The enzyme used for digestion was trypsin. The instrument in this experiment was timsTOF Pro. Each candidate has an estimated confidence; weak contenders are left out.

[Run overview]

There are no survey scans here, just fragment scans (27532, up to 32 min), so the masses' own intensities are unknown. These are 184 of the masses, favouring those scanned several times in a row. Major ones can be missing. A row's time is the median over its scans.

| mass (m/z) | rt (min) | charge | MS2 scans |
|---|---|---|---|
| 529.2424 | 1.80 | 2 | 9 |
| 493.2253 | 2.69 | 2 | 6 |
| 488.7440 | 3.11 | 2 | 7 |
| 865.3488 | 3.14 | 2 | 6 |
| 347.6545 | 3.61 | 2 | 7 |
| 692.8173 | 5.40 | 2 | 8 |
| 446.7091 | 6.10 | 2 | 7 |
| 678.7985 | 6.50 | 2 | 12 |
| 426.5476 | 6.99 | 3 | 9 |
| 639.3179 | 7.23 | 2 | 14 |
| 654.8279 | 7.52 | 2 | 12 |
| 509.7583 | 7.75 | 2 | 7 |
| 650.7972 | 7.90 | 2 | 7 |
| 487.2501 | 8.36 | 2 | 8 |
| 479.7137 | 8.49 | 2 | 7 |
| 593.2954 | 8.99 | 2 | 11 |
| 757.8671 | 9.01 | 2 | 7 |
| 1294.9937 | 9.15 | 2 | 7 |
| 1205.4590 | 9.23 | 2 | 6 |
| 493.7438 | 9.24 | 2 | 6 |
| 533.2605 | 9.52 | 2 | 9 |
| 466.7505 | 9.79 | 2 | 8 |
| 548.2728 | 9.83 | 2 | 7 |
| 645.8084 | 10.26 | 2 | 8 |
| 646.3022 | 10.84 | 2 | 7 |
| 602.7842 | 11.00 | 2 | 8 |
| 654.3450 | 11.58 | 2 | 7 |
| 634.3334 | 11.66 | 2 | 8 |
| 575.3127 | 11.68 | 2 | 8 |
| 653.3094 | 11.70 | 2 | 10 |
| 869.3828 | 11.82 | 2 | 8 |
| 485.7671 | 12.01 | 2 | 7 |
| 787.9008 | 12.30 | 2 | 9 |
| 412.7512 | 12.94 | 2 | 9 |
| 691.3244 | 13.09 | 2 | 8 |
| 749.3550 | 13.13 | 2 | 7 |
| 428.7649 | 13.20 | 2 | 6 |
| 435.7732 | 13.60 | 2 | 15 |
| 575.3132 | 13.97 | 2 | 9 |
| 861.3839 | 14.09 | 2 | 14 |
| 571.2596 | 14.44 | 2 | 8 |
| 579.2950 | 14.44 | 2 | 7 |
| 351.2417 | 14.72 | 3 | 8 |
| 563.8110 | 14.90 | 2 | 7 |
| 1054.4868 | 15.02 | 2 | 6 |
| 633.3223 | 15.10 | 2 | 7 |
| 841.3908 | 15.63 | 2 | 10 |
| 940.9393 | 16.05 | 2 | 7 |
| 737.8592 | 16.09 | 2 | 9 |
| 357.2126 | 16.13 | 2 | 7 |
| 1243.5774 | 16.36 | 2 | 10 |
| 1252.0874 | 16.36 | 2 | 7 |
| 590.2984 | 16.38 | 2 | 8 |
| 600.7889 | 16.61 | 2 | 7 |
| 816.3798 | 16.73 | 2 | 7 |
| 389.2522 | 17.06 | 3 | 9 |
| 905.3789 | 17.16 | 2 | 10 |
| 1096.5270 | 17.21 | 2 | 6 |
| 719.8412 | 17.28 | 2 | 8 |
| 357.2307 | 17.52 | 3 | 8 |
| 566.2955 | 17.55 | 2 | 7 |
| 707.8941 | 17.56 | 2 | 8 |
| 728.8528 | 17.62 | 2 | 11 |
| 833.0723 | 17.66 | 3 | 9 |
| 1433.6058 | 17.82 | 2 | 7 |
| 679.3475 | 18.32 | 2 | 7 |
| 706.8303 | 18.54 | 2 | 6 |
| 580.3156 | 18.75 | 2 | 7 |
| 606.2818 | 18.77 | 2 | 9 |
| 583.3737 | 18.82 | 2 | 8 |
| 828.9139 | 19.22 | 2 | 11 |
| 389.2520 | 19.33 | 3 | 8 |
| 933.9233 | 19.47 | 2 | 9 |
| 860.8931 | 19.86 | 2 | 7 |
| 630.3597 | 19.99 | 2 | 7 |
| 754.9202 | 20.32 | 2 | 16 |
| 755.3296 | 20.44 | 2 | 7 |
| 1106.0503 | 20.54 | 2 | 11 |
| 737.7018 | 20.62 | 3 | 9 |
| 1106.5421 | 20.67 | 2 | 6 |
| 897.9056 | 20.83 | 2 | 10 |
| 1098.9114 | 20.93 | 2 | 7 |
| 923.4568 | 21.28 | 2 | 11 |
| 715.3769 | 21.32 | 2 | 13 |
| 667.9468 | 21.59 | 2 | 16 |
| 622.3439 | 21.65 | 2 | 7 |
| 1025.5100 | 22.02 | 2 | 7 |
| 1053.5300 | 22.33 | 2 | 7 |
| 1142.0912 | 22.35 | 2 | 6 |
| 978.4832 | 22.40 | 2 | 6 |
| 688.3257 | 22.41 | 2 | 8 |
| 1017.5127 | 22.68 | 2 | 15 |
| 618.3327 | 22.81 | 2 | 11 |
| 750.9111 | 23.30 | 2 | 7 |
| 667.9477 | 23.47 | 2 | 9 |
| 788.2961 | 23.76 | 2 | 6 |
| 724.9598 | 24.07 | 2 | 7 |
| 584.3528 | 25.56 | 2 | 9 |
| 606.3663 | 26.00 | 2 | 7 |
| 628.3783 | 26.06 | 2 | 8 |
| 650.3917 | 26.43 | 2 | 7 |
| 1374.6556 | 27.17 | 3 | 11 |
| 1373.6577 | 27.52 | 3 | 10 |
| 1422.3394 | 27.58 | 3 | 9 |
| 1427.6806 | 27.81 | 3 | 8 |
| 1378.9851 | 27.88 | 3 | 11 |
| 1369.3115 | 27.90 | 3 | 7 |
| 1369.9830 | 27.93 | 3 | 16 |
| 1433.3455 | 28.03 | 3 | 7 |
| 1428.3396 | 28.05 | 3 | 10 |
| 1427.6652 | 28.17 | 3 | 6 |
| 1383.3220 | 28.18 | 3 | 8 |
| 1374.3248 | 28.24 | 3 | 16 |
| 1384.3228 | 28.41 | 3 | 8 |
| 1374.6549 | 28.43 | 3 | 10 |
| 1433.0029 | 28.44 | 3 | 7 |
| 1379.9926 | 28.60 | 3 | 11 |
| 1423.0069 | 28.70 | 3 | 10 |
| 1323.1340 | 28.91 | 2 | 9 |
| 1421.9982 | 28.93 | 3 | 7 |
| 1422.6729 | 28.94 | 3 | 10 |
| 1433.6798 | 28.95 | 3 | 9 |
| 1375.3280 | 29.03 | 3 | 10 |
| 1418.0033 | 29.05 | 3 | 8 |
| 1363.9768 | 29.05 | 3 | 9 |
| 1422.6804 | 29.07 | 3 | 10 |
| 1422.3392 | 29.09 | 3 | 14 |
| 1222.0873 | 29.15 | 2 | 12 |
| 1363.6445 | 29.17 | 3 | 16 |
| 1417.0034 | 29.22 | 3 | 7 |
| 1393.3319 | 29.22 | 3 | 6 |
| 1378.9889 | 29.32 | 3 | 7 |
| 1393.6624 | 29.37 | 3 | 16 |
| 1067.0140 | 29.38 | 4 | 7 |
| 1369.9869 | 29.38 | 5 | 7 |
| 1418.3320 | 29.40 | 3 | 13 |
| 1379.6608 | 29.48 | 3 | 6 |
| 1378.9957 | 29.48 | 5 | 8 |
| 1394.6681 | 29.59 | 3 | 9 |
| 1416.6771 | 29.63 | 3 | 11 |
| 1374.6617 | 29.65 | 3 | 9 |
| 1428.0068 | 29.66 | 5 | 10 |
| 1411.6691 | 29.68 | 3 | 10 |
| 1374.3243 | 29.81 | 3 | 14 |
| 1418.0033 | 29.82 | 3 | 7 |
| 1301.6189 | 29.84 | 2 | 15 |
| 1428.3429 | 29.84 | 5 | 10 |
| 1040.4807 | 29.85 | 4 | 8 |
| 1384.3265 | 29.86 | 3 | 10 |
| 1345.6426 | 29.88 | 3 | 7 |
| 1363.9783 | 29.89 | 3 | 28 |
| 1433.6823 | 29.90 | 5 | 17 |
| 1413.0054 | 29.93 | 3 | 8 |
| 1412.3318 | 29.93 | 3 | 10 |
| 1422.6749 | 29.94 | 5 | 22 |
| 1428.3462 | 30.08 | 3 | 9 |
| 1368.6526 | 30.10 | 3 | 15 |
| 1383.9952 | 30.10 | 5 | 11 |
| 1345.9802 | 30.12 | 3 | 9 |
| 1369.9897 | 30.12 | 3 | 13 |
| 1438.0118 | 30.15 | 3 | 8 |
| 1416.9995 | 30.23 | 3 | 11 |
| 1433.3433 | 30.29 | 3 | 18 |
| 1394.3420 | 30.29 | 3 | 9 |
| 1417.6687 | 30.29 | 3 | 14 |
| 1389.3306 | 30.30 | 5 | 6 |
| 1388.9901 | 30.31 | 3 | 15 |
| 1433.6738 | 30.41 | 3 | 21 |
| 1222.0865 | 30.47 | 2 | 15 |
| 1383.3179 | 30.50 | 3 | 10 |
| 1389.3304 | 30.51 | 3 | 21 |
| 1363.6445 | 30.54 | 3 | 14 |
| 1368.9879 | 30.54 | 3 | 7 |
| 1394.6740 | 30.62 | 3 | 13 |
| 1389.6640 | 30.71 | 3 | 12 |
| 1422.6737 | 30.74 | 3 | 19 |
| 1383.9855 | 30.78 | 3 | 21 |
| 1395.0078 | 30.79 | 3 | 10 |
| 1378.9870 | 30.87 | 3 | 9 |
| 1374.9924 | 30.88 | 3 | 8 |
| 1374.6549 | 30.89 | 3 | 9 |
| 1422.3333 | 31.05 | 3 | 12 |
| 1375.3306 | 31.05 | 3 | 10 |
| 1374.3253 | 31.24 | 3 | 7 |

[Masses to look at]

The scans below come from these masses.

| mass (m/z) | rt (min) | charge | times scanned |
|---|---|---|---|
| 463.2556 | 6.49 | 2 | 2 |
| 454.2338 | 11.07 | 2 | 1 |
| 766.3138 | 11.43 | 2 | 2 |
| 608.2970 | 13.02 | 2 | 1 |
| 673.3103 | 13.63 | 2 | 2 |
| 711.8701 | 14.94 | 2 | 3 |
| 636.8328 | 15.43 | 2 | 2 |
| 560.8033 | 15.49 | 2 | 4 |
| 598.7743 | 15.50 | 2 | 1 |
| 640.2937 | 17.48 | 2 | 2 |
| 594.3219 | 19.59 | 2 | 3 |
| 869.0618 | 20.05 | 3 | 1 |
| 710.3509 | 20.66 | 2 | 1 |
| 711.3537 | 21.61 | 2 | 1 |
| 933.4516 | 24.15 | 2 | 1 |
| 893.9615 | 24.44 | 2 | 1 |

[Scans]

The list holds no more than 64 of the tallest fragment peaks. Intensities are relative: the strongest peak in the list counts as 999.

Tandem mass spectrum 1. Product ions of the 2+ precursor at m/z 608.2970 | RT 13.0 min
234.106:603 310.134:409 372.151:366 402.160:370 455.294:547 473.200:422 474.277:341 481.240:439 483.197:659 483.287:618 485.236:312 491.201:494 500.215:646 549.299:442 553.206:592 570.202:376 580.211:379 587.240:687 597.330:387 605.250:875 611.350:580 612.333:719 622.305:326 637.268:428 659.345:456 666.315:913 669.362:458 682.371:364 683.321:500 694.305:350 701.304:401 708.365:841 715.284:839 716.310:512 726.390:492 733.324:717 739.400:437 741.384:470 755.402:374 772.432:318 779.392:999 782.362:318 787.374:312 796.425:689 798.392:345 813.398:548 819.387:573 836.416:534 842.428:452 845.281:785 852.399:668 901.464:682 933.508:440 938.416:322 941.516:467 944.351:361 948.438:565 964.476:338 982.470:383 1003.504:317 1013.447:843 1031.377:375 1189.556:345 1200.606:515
Potential peptides:
  LANALQNAGESQ (70%)
Identified fragments:
mz,ion
234.11,y2
372.15,internal NAGE
402.16,y4-H2O
455.29,a5
473.20,y5-H2O
483.29,b5
491.20,y5
587.24,y6-H2O
605.25,y6
611.35,b6
708.37,b7-NH3
715.28,y7-H2O
779.39,b8-NH3
796.43,b8
836.42,b9-NH3
964.48,b10-H2O
982.47,b10
1013.45,y10-H2O

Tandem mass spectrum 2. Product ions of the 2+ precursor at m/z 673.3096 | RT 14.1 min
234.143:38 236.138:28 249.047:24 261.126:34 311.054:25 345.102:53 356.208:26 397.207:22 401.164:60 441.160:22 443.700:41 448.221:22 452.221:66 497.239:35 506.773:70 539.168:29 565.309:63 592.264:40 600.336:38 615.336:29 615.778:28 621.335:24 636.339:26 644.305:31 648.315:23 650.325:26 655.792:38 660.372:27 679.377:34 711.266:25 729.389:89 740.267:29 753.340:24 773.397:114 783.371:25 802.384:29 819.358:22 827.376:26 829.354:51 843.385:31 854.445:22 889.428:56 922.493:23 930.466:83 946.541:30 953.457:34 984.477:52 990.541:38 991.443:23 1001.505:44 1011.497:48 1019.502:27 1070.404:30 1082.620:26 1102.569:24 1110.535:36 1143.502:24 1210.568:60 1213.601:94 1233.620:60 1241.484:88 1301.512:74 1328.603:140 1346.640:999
Potential peptides:
  DNDIDHALNYR (90%)
Identified fragments:
mz,ion
345.10,b3
441.16,b4-NH3
452.22,y3
565.31,y4
636.34,y5
773.40,y6
984.48,y8-NH3
1001.51,y8

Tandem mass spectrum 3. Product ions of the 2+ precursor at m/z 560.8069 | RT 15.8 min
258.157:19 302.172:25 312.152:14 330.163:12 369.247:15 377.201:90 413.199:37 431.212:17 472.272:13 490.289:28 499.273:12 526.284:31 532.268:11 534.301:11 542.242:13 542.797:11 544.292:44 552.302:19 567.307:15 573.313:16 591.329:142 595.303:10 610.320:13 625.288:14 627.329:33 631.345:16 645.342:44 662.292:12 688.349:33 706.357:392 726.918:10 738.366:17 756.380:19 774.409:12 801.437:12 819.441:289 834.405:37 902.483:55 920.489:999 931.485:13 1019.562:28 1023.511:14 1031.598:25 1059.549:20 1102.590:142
Potential peptides:
  TVTLDTLTEK (99%)
Identified fragments:
mz,ion
302.17,b3
312.15,internal TLD-H2O
330.16,internal TLD
377.20,y3
431.21,internal TLDT
472.27,y4-H2O
490.29,y4
552.30,p-NH3^2
573.31,y5-H2O
591.33,y5
688.35,y6-H2O
706.36,y6
801.44,y7-H2O
819.44,y7
902.48,y8-H2O
920.49,y8
1019.56,y9

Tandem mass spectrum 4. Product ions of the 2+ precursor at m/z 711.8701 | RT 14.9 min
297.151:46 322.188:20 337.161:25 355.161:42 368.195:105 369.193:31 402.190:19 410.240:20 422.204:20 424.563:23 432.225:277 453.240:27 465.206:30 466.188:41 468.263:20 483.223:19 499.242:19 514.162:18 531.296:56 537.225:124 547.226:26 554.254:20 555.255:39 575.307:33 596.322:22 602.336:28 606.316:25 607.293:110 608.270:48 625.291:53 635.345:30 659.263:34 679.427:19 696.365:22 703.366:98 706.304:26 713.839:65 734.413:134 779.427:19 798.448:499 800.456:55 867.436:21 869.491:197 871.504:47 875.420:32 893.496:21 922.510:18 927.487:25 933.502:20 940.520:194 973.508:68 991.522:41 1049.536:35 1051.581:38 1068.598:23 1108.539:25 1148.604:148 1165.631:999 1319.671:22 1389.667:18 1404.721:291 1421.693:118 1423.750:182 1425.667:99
Potential peptides:
  QEPQAAPVAVPMGK (99%)
Identified fragments:
mz,ion
355.16,b3
368.20,internal PQAA
432.23,y4
465.21,b4-H2O
466.19,b4-NH3
483.22,b4
531.30,y5
537.23,b5-NH3
554.25,b5
602.34,y6
607.29,b6-H2O
608.27,b6-NH3
625.29,b6
703.37,p-NH3^2
798.45,y8
869.49,y9
875.42,b9-NH3
940.52,y10
973.51,b10-H2O
991.52,b10
1051.58,y11-NH3
1068.60,y11
1148.60,y12-NH3
1165.63,y12

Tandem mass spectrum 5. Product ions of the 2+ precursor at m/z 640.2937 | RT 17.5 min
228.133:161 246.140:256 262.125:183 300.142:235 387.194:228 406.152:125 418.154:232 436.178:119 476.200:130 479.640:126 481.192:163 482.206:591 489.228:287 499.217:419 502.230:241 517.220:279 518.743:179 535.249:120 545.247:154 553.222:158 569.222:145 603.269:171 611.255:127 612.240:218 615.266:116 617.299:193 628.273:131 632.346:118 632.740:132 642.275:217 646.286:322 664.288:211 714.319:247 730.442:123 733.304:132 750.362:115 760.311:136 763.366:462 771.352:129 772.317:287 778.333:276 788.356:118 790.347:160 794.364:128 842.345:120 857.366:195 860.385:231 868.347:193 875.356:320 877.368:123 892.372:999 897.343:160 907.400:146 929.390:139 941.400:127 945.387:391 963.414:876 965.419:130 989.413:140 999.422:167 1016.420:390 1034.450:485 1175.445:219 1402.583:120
Potential peptides:
  SSEGGVFNNAAQV (99%)
Identified fragments:
mz,ion
228.13,y2-H2O
246.14,y2
418.15,b5
489.23,a6
499.22,b6-H2O
517.22,b6
646.29,b7-H2O
664.29,b7
760.31,b8-H2O
763.37,y7
778.33,b8
875.36,b9-NH3
892.37,b9
945.39,b10-H2O
963.41,b10
1034.45,b11

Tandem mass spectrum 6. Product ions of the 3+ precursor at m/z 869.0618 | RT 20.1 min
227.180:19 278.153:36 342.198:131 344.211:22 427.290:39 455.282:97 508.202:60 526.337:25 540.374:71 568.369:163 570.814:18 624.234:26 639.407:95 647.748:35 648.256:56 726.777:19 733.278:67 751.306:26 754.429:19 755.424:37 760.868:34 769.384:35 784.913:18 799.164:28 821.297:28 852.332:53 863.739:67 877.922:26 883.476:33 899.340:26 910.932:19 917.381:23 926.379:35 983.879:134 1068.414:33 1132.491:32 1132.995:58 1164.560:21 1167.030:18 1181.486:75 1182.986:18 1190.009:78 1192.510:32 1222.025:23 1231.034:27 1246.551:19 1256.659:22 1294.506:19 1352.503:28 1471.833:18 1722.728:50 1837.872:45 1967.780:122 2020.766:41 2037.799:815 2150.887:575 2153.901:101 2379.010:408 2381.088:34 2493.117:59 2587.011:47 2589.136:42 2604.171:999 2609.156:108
Potential peptides:
  LLDILADEKENGPEDTTQDDDMK (99%)
Identified fragments:
mz,ion
278.15,y2
342.20,b3
427.29,a4
455.28,b4
508.20,y4
540.37,a5
568.37,b5
570.81,b10^2
639.41,b6
647.75,y11^2
733.28,y13^2
751.31,y6
754.43,b7
760.87,b14-NH3^2
769.38,b14^2
852.33,y7
883.48,b8
917.38,y16-H2O^2
926.38,y16^2
983.88,y17^2
1068.41,y9
1132.49,y20^2
1133.00,y20^2 M+1
1181.49,y21-NH3^2
1190.01,y21^2
1246.55,y22^2
1294.51,y11
1722.73,y15
1837.87,b17-NH3
2020.77,y18-NH3
2037.80,y18
2150.89,y19
2379.01,y21

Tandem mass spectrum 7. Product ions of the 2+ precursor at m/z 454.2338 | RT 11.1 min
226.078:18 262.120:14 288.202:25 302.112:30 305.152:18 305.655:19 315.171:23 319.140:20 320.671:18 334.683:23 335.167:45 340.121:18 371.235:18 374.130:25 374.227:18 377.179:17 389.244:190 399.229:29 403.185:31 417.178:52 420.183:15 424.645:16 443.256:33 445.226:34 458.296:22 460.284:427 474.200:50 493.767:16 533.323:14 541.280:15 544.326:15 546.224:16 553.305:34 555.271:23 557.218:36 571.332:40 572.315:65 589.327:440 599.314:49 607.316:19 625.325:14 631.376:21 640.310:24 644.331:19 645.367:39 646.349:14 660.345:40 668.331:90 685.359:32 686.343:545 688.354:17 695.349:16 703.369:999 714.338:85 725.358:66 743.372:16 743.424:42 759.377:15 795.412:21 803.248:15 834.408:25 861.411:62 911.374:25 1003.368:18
Potential peptides:
  GFNEATIR (99%)
Identified fragments:
mz,ion
288.20,y2
302.11,b3-NH3
319.14,b3
371.24,y3-H2O
389.24,y3
443.26,y4-NH3
445.23,p-H2O^2
460.28,y4
589.33,y5
685.36,y6-H2O
686.34,y6-NH3
703.37,y6

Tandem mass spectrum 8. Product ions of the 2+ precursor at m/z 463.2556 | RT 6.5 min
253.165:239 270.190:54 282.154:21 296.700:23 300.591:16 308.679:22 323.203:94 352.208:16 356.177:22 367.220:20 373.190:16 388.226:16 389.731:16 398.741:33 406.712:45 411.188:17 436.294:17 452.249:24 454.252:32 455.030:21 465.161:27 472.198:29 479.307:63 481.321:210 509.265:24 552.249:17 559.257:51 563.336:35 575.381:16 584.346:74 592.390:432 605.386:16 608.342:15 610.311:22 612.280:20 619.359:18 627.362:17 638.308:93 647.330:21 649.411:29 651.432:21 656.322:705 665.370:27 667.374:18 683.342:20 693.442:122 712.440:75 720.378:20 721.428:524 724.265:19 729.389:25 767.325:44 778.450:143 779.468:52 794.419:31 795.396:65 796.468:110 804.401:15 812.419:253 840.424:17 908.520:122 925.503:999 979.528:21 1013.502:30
Potential peptides:
  IRPPKEGE (95%)
Identified fragments:
mz,ion
253.17,b2-NH3
270.19,b2
296.70,b5^2
323.20,internal PPK
352.21,b6-H2O^2
389.73,b7^2
406.71,y7^2
452.25,internal PPKE
454.25,p-H2O^2
479.31,internal RPPK
509.27,internal PPKEG
559.26,y5
592.39,b5
638.31,y6-H2O
656.32,y6
721.43,b6
778.45,b7
794.42,y7-H2O
795.40,y7-NH3
812.42,y7
925.50,p

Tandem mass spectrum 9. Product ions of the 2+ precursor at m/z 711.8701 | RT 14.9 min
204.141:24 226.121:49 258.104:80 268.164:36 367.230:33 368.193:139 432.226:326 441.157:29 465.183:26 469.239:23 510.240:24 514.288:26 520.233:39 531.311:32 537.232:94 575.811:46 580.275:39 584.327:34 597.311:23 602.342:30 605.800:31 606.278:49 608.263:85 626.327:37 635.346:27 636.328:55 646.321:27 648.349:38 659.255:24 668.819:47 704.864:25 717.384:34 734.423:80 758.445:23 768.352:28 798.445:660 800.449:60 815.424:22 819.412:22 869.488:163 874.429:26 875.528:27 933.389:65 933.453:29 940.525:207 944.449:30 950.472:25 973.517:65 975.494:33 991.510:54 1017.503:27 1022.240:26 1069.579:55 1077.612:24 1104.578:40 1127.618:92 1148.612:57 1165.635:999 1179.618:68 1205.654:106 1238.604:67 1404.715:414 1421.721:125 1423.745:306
Same precursor as scan 4 and at about the same time. Shared peaks include that scan's b10, y4, y6, y8, y9, y10 and y12.
Potential peptides:
  QEPQAAPVAVPMGK (90%)
Identified fragments:
mz,ion
258.10,b2
268.16,internal APV
367.23,internal PVAV
368.19,internal PQAA
432.23,y4
537.23,b5-NH3
602.34,y6
608.26,b6-NH3
798.45,y8
869.49,y9
874.43,b9-H2O
940.53,y10
973.52,b10-H2O
991.51,b10
1148.61,y12-NH3
1165.64,y12

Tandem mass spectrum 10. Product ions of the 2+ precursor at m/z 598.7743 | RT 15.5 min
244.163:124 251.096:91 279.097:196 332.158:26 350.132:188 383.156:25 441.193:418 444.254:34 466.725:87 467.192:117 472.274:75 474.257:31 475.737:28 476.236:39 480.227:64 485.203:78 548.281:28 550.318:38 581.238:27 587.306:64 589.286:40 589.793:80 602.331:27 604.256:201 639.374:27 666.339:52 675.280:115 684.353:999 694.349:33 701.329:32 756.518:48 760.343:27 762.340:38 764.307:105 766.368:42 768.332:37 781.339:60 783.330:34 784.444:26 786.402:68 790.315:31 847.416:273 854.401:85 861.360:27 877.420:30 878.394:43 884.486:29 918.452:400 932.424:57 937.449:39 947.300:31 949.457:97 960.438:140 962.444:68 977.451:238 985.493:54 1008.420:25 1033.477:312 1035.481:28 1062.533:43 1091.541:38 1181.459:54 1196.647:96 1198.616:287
Potential peptides:
  YDAYPDLDPK (99%)
Identified fragments:
mz,ion
244.16,y2
279.10,b2
332.16,internal AYP
350.13,b3
441.19,internal PDLD
472.27,y4
587.31,y5
666.34,y6-H2O
684.35,y6
847.42,y7
918.45,y8
1033.48,y9

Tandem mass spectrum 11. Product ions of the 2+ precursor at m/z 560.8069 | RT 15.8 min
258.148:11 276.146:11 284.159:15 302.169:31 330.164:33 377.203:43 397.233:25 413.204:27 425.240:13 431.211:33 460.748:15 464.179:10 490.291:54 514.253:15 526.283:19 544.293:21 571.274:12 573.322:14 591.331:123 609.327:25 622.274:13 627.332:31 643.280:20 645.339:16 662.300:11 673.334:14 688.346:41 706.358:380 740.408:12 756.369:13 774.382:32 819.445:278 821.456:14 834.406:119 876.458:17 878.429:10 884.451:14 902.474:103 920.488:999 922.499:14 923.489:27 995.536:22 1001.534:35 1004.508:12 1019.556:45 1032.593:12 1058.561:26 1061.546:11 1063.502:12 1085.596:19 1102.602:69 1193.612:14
Same precursor as scan 3 and at about the same time. Shared peaks include scan 3's b3, y3, y5, y6, y7, y8 and y9.
Potential peptides:
  TVTLDTLTEK (99%)
Identified fragments:
mz,ion
284.16,b3-H2O
302.17,b3
330.16,internal TLD
377.20,y3
431.21,internal TLDT
460.75,y8^2
573.32,y5-H2O
591.33,y5
688.35,y6-H2O
706.36,y6
819.45,y7
902.47,y8-H2O
920.49,y8
1019.56,y9

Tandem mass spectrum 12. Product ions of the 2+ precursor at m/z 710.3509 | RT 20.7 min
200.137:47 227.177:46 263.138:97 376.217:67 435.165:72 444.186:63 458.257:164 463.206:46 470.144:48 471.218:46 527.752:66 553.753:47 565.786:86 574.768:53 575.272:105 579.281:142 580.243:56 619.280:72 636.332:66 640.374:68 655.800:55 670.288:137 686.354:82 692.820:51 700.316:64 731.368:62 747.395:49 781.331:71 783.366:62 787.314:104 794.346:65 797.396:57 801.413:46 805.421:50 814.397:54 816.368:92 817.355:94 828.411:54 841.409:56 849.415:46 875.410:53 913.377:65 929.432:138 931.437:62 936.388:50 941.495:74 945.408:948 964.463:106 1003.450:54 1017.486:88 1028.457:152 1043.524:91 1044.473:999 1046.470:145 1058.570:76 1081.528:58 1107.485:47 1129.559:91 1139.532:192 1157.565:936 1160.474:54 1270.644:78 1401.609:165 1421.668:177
Potential peptides:
  SEKIDNEEVLIM (99%)
Identified fragments:
mz,ion
263.14,y2
376.22,y3
458.26,b4
579.28,b10^2
816.37,b7
945.41,b8
1044.47,b9
1129.56,a10
1157.57,b10
1270.64,b11

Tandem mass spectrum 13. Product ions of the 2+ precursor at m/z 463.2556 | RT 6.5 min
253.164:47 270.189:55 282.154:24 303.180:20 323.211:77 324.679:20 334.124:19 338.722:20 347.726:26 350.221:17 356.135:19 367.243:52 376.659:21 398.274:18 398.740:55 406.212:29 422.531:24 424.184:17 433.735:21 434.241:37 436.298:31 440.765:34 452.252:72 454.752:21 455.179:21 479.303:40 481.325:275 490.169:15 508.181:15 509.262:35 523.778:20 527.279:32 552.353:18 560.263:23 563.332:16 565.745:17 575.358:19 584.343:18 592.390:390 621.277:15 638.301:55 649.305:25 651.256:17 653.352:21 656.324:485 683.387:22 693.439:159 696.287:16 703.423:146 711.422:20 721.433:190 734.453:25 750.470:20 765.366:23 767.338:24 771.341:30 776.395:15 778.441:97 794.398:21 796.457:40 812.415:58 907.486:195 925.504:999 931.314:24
Same precursor as scan 8 and at about the same time. The peaks in common include scan 8's b2, b5, b6, y6 and y7.
Potential peptides:
  IRPPKEGE (98%)
Identified fragments:
mz,ion
253.16,b2-NH3
270.19,b2
334.12,y3
350.22,b3-NH3
367.24,b3
454.75,p-NH3^2
479.30,internal RPPK
575.36,b5-NH3
592.39,b5
656.32,y6
693.44,a6
703.42,b6-H2O
721.43,b6
812.42,y7
925.50,p

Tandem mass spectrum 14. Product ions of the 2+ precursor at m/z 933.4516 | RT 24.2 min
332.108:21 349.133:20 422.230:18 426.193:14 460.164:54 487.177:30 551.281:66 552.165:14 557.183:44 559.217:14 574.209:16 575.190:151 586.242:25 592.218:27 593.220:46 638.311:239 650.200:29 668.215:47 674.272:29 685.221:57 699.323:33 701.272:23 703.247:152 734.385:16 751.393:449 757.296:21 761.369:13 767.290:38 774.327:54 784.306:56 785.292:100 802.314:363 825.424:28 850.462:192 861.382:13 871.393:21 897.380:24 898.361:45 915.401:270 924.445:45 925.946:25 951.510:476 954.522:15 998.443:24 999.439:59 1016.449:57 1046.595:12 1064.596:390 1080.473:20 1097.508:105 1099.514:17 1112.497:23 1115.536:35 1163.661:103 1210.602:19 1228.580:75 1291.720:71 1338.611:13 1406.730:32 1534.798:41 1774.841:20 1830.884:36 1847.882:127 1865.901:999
Potential peptides:
  TDDQDQVITVLSEQFK (99%)
Identified fragments:
mz,ion
332.11,b3
460.16,b4
487.18,internal DQDQ
551.28,y4
557.18,b5-H2O
575.19,b5
638.31,y5
703.25,b6
751.39,y6
774.33,a7
784.31,b7-H2O
785.29,b7-NH3
802.31,b7
825.42,y14^2
850.46,y7
897.38,b8-H2O
898.36,b8-NH3
915.40,b8
924.45,p-H2O^2
951.51,y8
998.44,b9-H2O
1016.45,b9
1046.60,y9-H2O
1064.60,y9
1097.51,b10-H2O
1163.66,y10
1210.60,b11-H2O
1291.72,y11
1406.73,y12
1534.80,y13
1865.90,p

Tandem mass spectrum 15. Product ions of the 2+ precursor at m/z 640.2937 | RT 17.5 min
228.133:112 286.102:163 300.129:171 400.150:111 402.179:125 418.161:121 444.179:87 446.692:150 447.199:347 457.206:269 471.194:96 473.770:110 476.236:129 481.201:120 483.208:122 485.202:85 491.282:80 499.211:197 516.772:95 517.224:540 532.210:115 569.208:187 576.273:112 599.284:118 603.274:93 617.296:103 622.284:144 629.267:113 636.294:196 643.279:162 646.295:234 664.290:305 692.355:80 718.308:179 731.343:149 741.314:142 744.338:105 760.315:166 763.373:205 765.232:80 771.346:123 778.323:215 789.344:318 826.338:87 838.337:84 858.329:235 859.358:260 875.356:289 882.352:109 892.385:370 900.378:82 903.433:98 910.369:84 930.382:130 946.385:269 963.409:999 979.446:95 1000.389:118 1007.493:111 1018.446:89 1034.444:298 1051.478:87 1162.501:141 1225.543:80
The same precursor as scan 5 and at about the same time. Shared peaks include scan 5's b5, b6, b7, b8, b9, b10, b11 and y7.
Potential peptides:
  SSEGGVFNNAAQV (99%)
Identified fragments:
mz,ion
228.13,y2-H2O
286.10,b3-H2O
300.13,internal NNA
400.15,b5-H2O
418.16,b5
447.20,internal FNNA
499.21,b6-H2O
517.22,b6
599.28,y6-NH3
636.29,a7
646.30,b7-H2O
664.29,b7
760.32,b8-H2O
763.37,y7
778.32,b8
875.36,b9-NH3
892.39,b9
946.39,b10-NH3
963.41,b10
1034.44,b11
1162.50,b12

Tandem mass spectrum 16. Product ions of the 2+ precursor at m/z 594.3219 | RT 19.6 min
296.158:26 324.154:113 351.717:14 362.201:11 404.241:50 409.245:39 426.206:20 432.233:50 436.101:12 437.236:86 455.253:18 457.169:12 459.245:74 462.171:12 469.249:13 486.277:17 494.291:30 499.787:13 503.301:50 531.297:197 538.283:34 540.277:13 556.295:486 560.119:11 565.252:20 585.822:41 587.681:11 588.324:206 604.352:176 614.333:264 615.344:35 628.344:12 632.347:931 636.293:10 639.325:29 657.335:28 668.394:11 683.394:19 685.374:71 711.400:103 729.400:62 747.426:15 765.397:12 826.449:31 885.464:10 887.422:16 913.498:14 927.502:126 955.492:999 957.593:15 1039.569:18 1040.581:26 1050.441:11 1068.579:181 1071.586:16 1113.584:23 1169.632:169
Potential peptides:
  RGFAVTPPELT (99%)
Identified fragments:
mz,ion
296.16,internal TPP
324.15,internal PPE
404.24,a4
432.23,b4
437.24,internal PPEL
459.25,y4
469.25,b9-H2O^2
531.30,b5
538.28,y5-H2O
556.30,y5
604.35,a6
614.33,b6-H2O
632.35,b6
639.33,y6-H2O
657.34,y6
729.40,b7
826.45,b8
927.50,a9
955.49,b9
1040.58,a10
1068.58,b10

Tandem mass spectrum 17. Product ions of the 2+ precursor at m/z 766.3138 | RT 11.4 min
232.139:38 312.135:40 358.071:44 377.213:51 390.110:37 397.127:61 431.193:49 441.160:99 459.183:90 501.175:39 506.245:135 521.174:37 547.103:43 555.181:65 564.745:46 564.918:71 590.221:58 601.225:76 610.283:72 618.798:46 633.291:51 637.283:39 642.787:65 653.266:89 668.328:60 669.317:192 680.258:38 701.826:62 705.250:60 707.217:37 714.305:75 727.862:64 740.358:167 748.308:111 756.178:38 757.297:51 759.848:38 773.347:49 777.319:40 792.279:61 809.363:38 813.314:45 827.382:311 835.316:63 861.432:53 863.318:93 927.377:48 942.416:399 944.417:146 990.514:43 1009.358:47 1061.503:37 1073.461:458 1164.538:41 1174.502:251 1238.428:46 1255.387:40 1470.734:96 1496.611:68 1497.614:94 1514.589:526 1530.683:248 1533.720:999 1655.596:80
Potential peptides:
  DNQTMDSAYETTR (99%)
Identified fragments:
mz,ion
377.21,y3
459.18,b4
590.22,b5
642.79,y11-H2O^2
669.32,y5
705.25,b6
740.36,y6
792.28,b7
827.38,y7
863.32,b8
942.42,y8
1009.36,b9-NH3
1073.46,y9
1174.50,y10

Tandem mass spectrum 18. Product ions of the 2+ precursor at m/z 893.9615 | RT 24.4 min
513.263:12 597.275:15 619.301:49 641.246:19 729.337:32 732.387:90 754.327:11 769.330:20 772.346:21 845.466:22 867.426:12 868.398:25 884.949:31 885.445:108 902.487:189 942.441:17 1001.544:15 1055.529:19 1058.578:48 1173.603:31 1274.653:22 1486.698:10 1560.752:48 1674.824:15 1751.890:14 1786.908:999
Potential peptides:
  LLGDNTDGVGLLSDLER (99%)
Identified fragments:
mz,ion
513.26,b5
619.30,y5
729.34,b7
732.39,y6
769.33,b8-NH3
845.47,y7
868.40,b9-NH3
884.95,p-H2O^2
885.45,p-NH3^2
902.49,y8
942.44,b10
1055.53,b11
1058.58,y10
1173.60,y11
1274.65,y12
1486.70,y14-NH3
1560.75,y15
1786.91,p

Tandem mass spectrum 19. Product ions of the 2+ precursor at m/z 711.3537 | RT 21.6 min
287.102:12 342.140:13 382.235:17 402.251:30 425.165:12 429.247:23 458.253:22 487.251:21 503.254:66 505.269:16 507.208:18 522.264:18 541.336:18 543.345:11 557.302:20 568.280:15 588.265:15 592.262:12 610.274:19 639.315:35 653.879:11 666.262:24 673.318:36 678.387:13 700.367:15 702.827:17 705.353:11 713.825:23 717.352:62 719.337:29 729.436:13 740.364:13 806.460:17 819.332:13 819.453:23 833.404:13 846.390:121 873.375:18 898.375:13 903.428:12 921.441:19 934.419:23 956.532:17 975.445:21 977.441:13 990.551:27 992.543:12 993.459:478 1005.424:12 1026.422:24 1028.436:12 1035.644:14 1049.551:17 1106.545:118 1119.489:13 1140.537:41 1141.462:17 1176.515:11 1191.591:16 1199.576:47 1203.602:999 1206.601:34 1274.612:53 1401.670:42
Potential peptides:
  FAPIFEDVAQER (99%)
Identified fragments:
mz,ion
429.25,b4
487.25,internal PIFE
503.25,y4
702.83,p-NH3^2
705.35,b6
717.35,y6
846.39,y7
975.45,y8-H2O
993.46,y8
1106.55,y9
1203.60,y10
1274.61,y11

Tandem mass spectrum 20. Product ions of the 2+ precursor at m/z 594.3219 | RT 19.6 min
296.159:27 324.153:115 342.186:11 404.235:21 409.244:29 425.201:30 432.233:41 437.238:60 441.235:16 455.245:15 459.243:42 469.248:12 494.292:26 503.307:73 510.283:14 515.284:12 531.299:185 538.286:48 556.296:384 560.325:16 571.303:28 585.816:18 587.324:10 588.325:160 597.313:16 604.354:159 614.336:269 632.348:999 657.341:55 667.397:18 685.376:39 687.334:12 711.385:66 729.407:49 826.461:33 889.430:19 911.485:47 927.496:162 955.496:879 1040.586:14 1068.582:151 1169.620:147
Same precursor as scan 16 and at about the same time. Recurring here: scan 16's b6, b7, b8, b9, b10, y4, y5 and y6.
Potential peptides:
  RGFAVTPPELT (99%)
Identified fragments:
mz,ion
296.16,internal TPP
324.15,internal PPE
425.20,internal TPPE
432.23,b4
437.24,internal PPEL
441.24,y4-H2O
459.24,y4
469.25,b9-H2O^2
503.31,a5
531.30,b5
538.29,y5-H2O
556.30,y5
585.82,p-NH3^2
604.35,a6
614.34,b6-H2O
632.35,b6
657.34,y6
711.39,b7-H2O
729.41,b7
826.46,b8
927.50,a9
955.50,b9
1040.59,a10
1068.58,b10

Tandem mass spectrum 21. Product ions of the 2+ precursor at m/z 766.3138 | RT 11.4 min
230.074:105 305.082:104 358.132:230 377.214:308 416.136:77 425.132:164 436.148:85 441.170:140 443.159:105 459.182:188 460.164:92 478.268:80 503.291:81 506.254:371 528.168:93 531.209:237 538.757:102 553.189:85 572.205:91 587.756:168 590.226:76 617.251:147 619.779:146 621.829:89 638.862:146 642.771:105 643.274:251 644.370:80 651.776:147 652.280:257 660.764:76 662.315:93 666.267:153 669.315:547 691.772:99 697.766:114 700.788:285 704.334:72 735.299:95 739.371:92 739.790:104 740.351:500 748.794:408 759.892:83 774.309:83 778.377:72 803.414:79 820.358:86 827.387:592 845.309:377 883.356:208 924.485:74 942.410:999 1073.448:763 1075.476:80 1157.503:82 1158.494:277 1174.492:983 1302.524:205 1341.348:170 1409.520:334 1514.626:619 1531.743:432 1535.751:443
The same precursor as scan 17 and at about the same time. The peaks in common include scan 17's b5, y3, y5, y6, y7, y8, y9 and y10.
Potential peptides:
  DNQTMDSAYETTR (99%)
Identified fragments:
mz,ion
230.07,b2
358.13,b3
377.21,y3
441.17,b4-H2O
459.18,b4
506.25,y4
572.21,b5-H2O
587.76,y10^2
590.23,b5
642.77,y11-H2O^2
643.27,y11-NH3^2
651.78,y11^2
652.28,y5-NH3
669.32,y5
740.35,y6
827.39,y7
845.31,b8-H2O
942.41,y8
1073.45,y9
1174.49,y10

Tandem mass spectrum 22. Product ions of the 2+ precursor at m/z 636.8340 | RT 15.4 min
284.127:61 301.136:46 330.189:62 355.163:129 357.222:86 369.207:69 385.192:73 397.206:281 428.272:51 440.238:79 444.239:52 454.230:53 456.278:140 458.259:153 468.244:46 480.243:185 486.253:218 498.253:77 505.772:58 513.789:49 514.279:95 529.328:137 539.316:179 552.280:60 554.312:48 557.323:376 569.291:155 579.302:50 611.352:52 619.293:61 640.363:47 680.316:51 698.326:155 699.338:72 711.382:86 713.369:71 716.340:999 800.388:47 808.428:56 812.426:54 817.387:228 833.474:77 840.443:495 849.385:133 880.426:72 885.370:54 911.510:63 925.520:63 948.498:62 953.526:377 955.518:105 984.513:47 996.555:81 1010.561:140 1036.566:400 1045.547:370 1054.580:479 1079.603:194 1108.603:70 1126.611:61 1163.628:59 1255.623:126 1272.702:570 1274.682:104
Potential peptides:
  VKDLTPGELTAE (99%)
Identified fragments:
mz,ion
397.21,internal PGEL
456.28,b4
458.26,internal KDLT
498.25,internal PGELT
529.33,a5
539.32,b5-H2O
557.32,b5
569.29,internal PGELTA
619.29,y6
698.33,y7-H2O
716.34,y7
817.39,y8
840.44,b8
953.53,b9
1036.57,b10-H2O
1054.58,b10

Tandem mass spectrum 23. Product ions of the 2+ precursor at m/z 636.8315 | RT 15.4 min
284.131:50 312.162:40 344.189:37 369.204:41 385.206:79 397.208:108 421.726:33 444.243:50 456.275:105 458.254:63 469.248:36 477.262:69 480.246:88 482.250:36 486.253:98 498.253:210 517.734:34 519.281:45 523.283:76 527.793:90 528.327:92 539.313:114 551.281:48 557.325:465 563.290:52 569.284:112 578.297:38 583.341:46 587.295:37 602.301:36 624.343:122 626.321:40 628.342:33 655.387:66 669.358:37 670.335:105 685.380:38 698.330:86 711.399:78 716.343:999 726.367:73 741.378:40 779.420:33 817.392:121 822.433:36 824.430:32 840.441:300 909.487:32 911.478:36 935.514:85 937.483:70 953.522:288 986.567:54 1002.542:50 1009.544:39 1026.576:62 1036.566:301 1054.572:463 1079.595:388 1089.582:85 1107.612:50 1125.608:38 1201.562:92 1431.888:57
The same precursor as scan 22 and at about the same time. Recurring here: scan 22's b4, b5, b8, b9, b10, y7 and y8.
Potential peptides:
  VKDLTPGELTAE (99%)
Identified fragments:
mz,ion
397.21,internal PGEL
456.28,b4
477.26,b9^2
498.25,internal PGELT
519.28,b10-NH3^2
527.79,b10^2
539.31,b5-H2O
557.33,b5
578.30,y11-H2O^2
587.30,y11^2
698.33,y7-H2O
711.40,b7
716.34,y7
817.39,y8
822.43,b8-H2O
840.44,b8
935.51,b9-H2O
953.52,b9
1026.58,a10
1036.57,b10-H2O
1054.57,b10
1107.61,b11-H2O
1125.61,b11

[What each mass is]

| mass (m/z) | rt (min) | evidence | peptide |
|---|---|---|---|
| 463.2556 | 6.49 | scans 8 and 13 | IRPPKEGE |
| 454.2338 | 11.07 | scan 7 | GFNEATIR |
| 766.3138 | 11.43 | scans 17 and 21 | DNQTMDSAYETTR |
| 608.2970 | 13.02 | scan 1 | LANALQNAGESQ (uncertain) |
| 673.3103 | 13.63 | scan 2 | DNDIDHALNYR |
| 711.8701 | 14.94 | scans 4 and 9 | QEPQAAPVAVPMGK |
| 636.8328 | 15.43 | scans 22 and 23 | VKDLTPGELTAE |
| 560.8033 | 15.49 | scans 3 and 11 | TVTLDTLTEK |
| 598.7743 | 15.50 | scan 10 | YDAYPDLDPK |
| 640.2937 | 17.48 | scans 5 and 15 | SSEGGVFNNAAQV |
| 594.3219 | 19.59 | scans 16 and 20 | RGFAVTPPELT |
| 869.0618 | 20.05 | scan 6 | LLDILADEKENGPEDTTQDDDMK |
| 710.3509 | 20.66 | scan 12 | SEKIDNEEVLIM |
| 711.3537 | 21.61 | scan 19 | FAPIFEDVAQER |
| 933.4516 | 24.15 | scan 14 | TDDQDQVITVLSEQFK |
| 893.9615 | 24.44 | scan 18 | LLGDNTDGVGLLSDLER |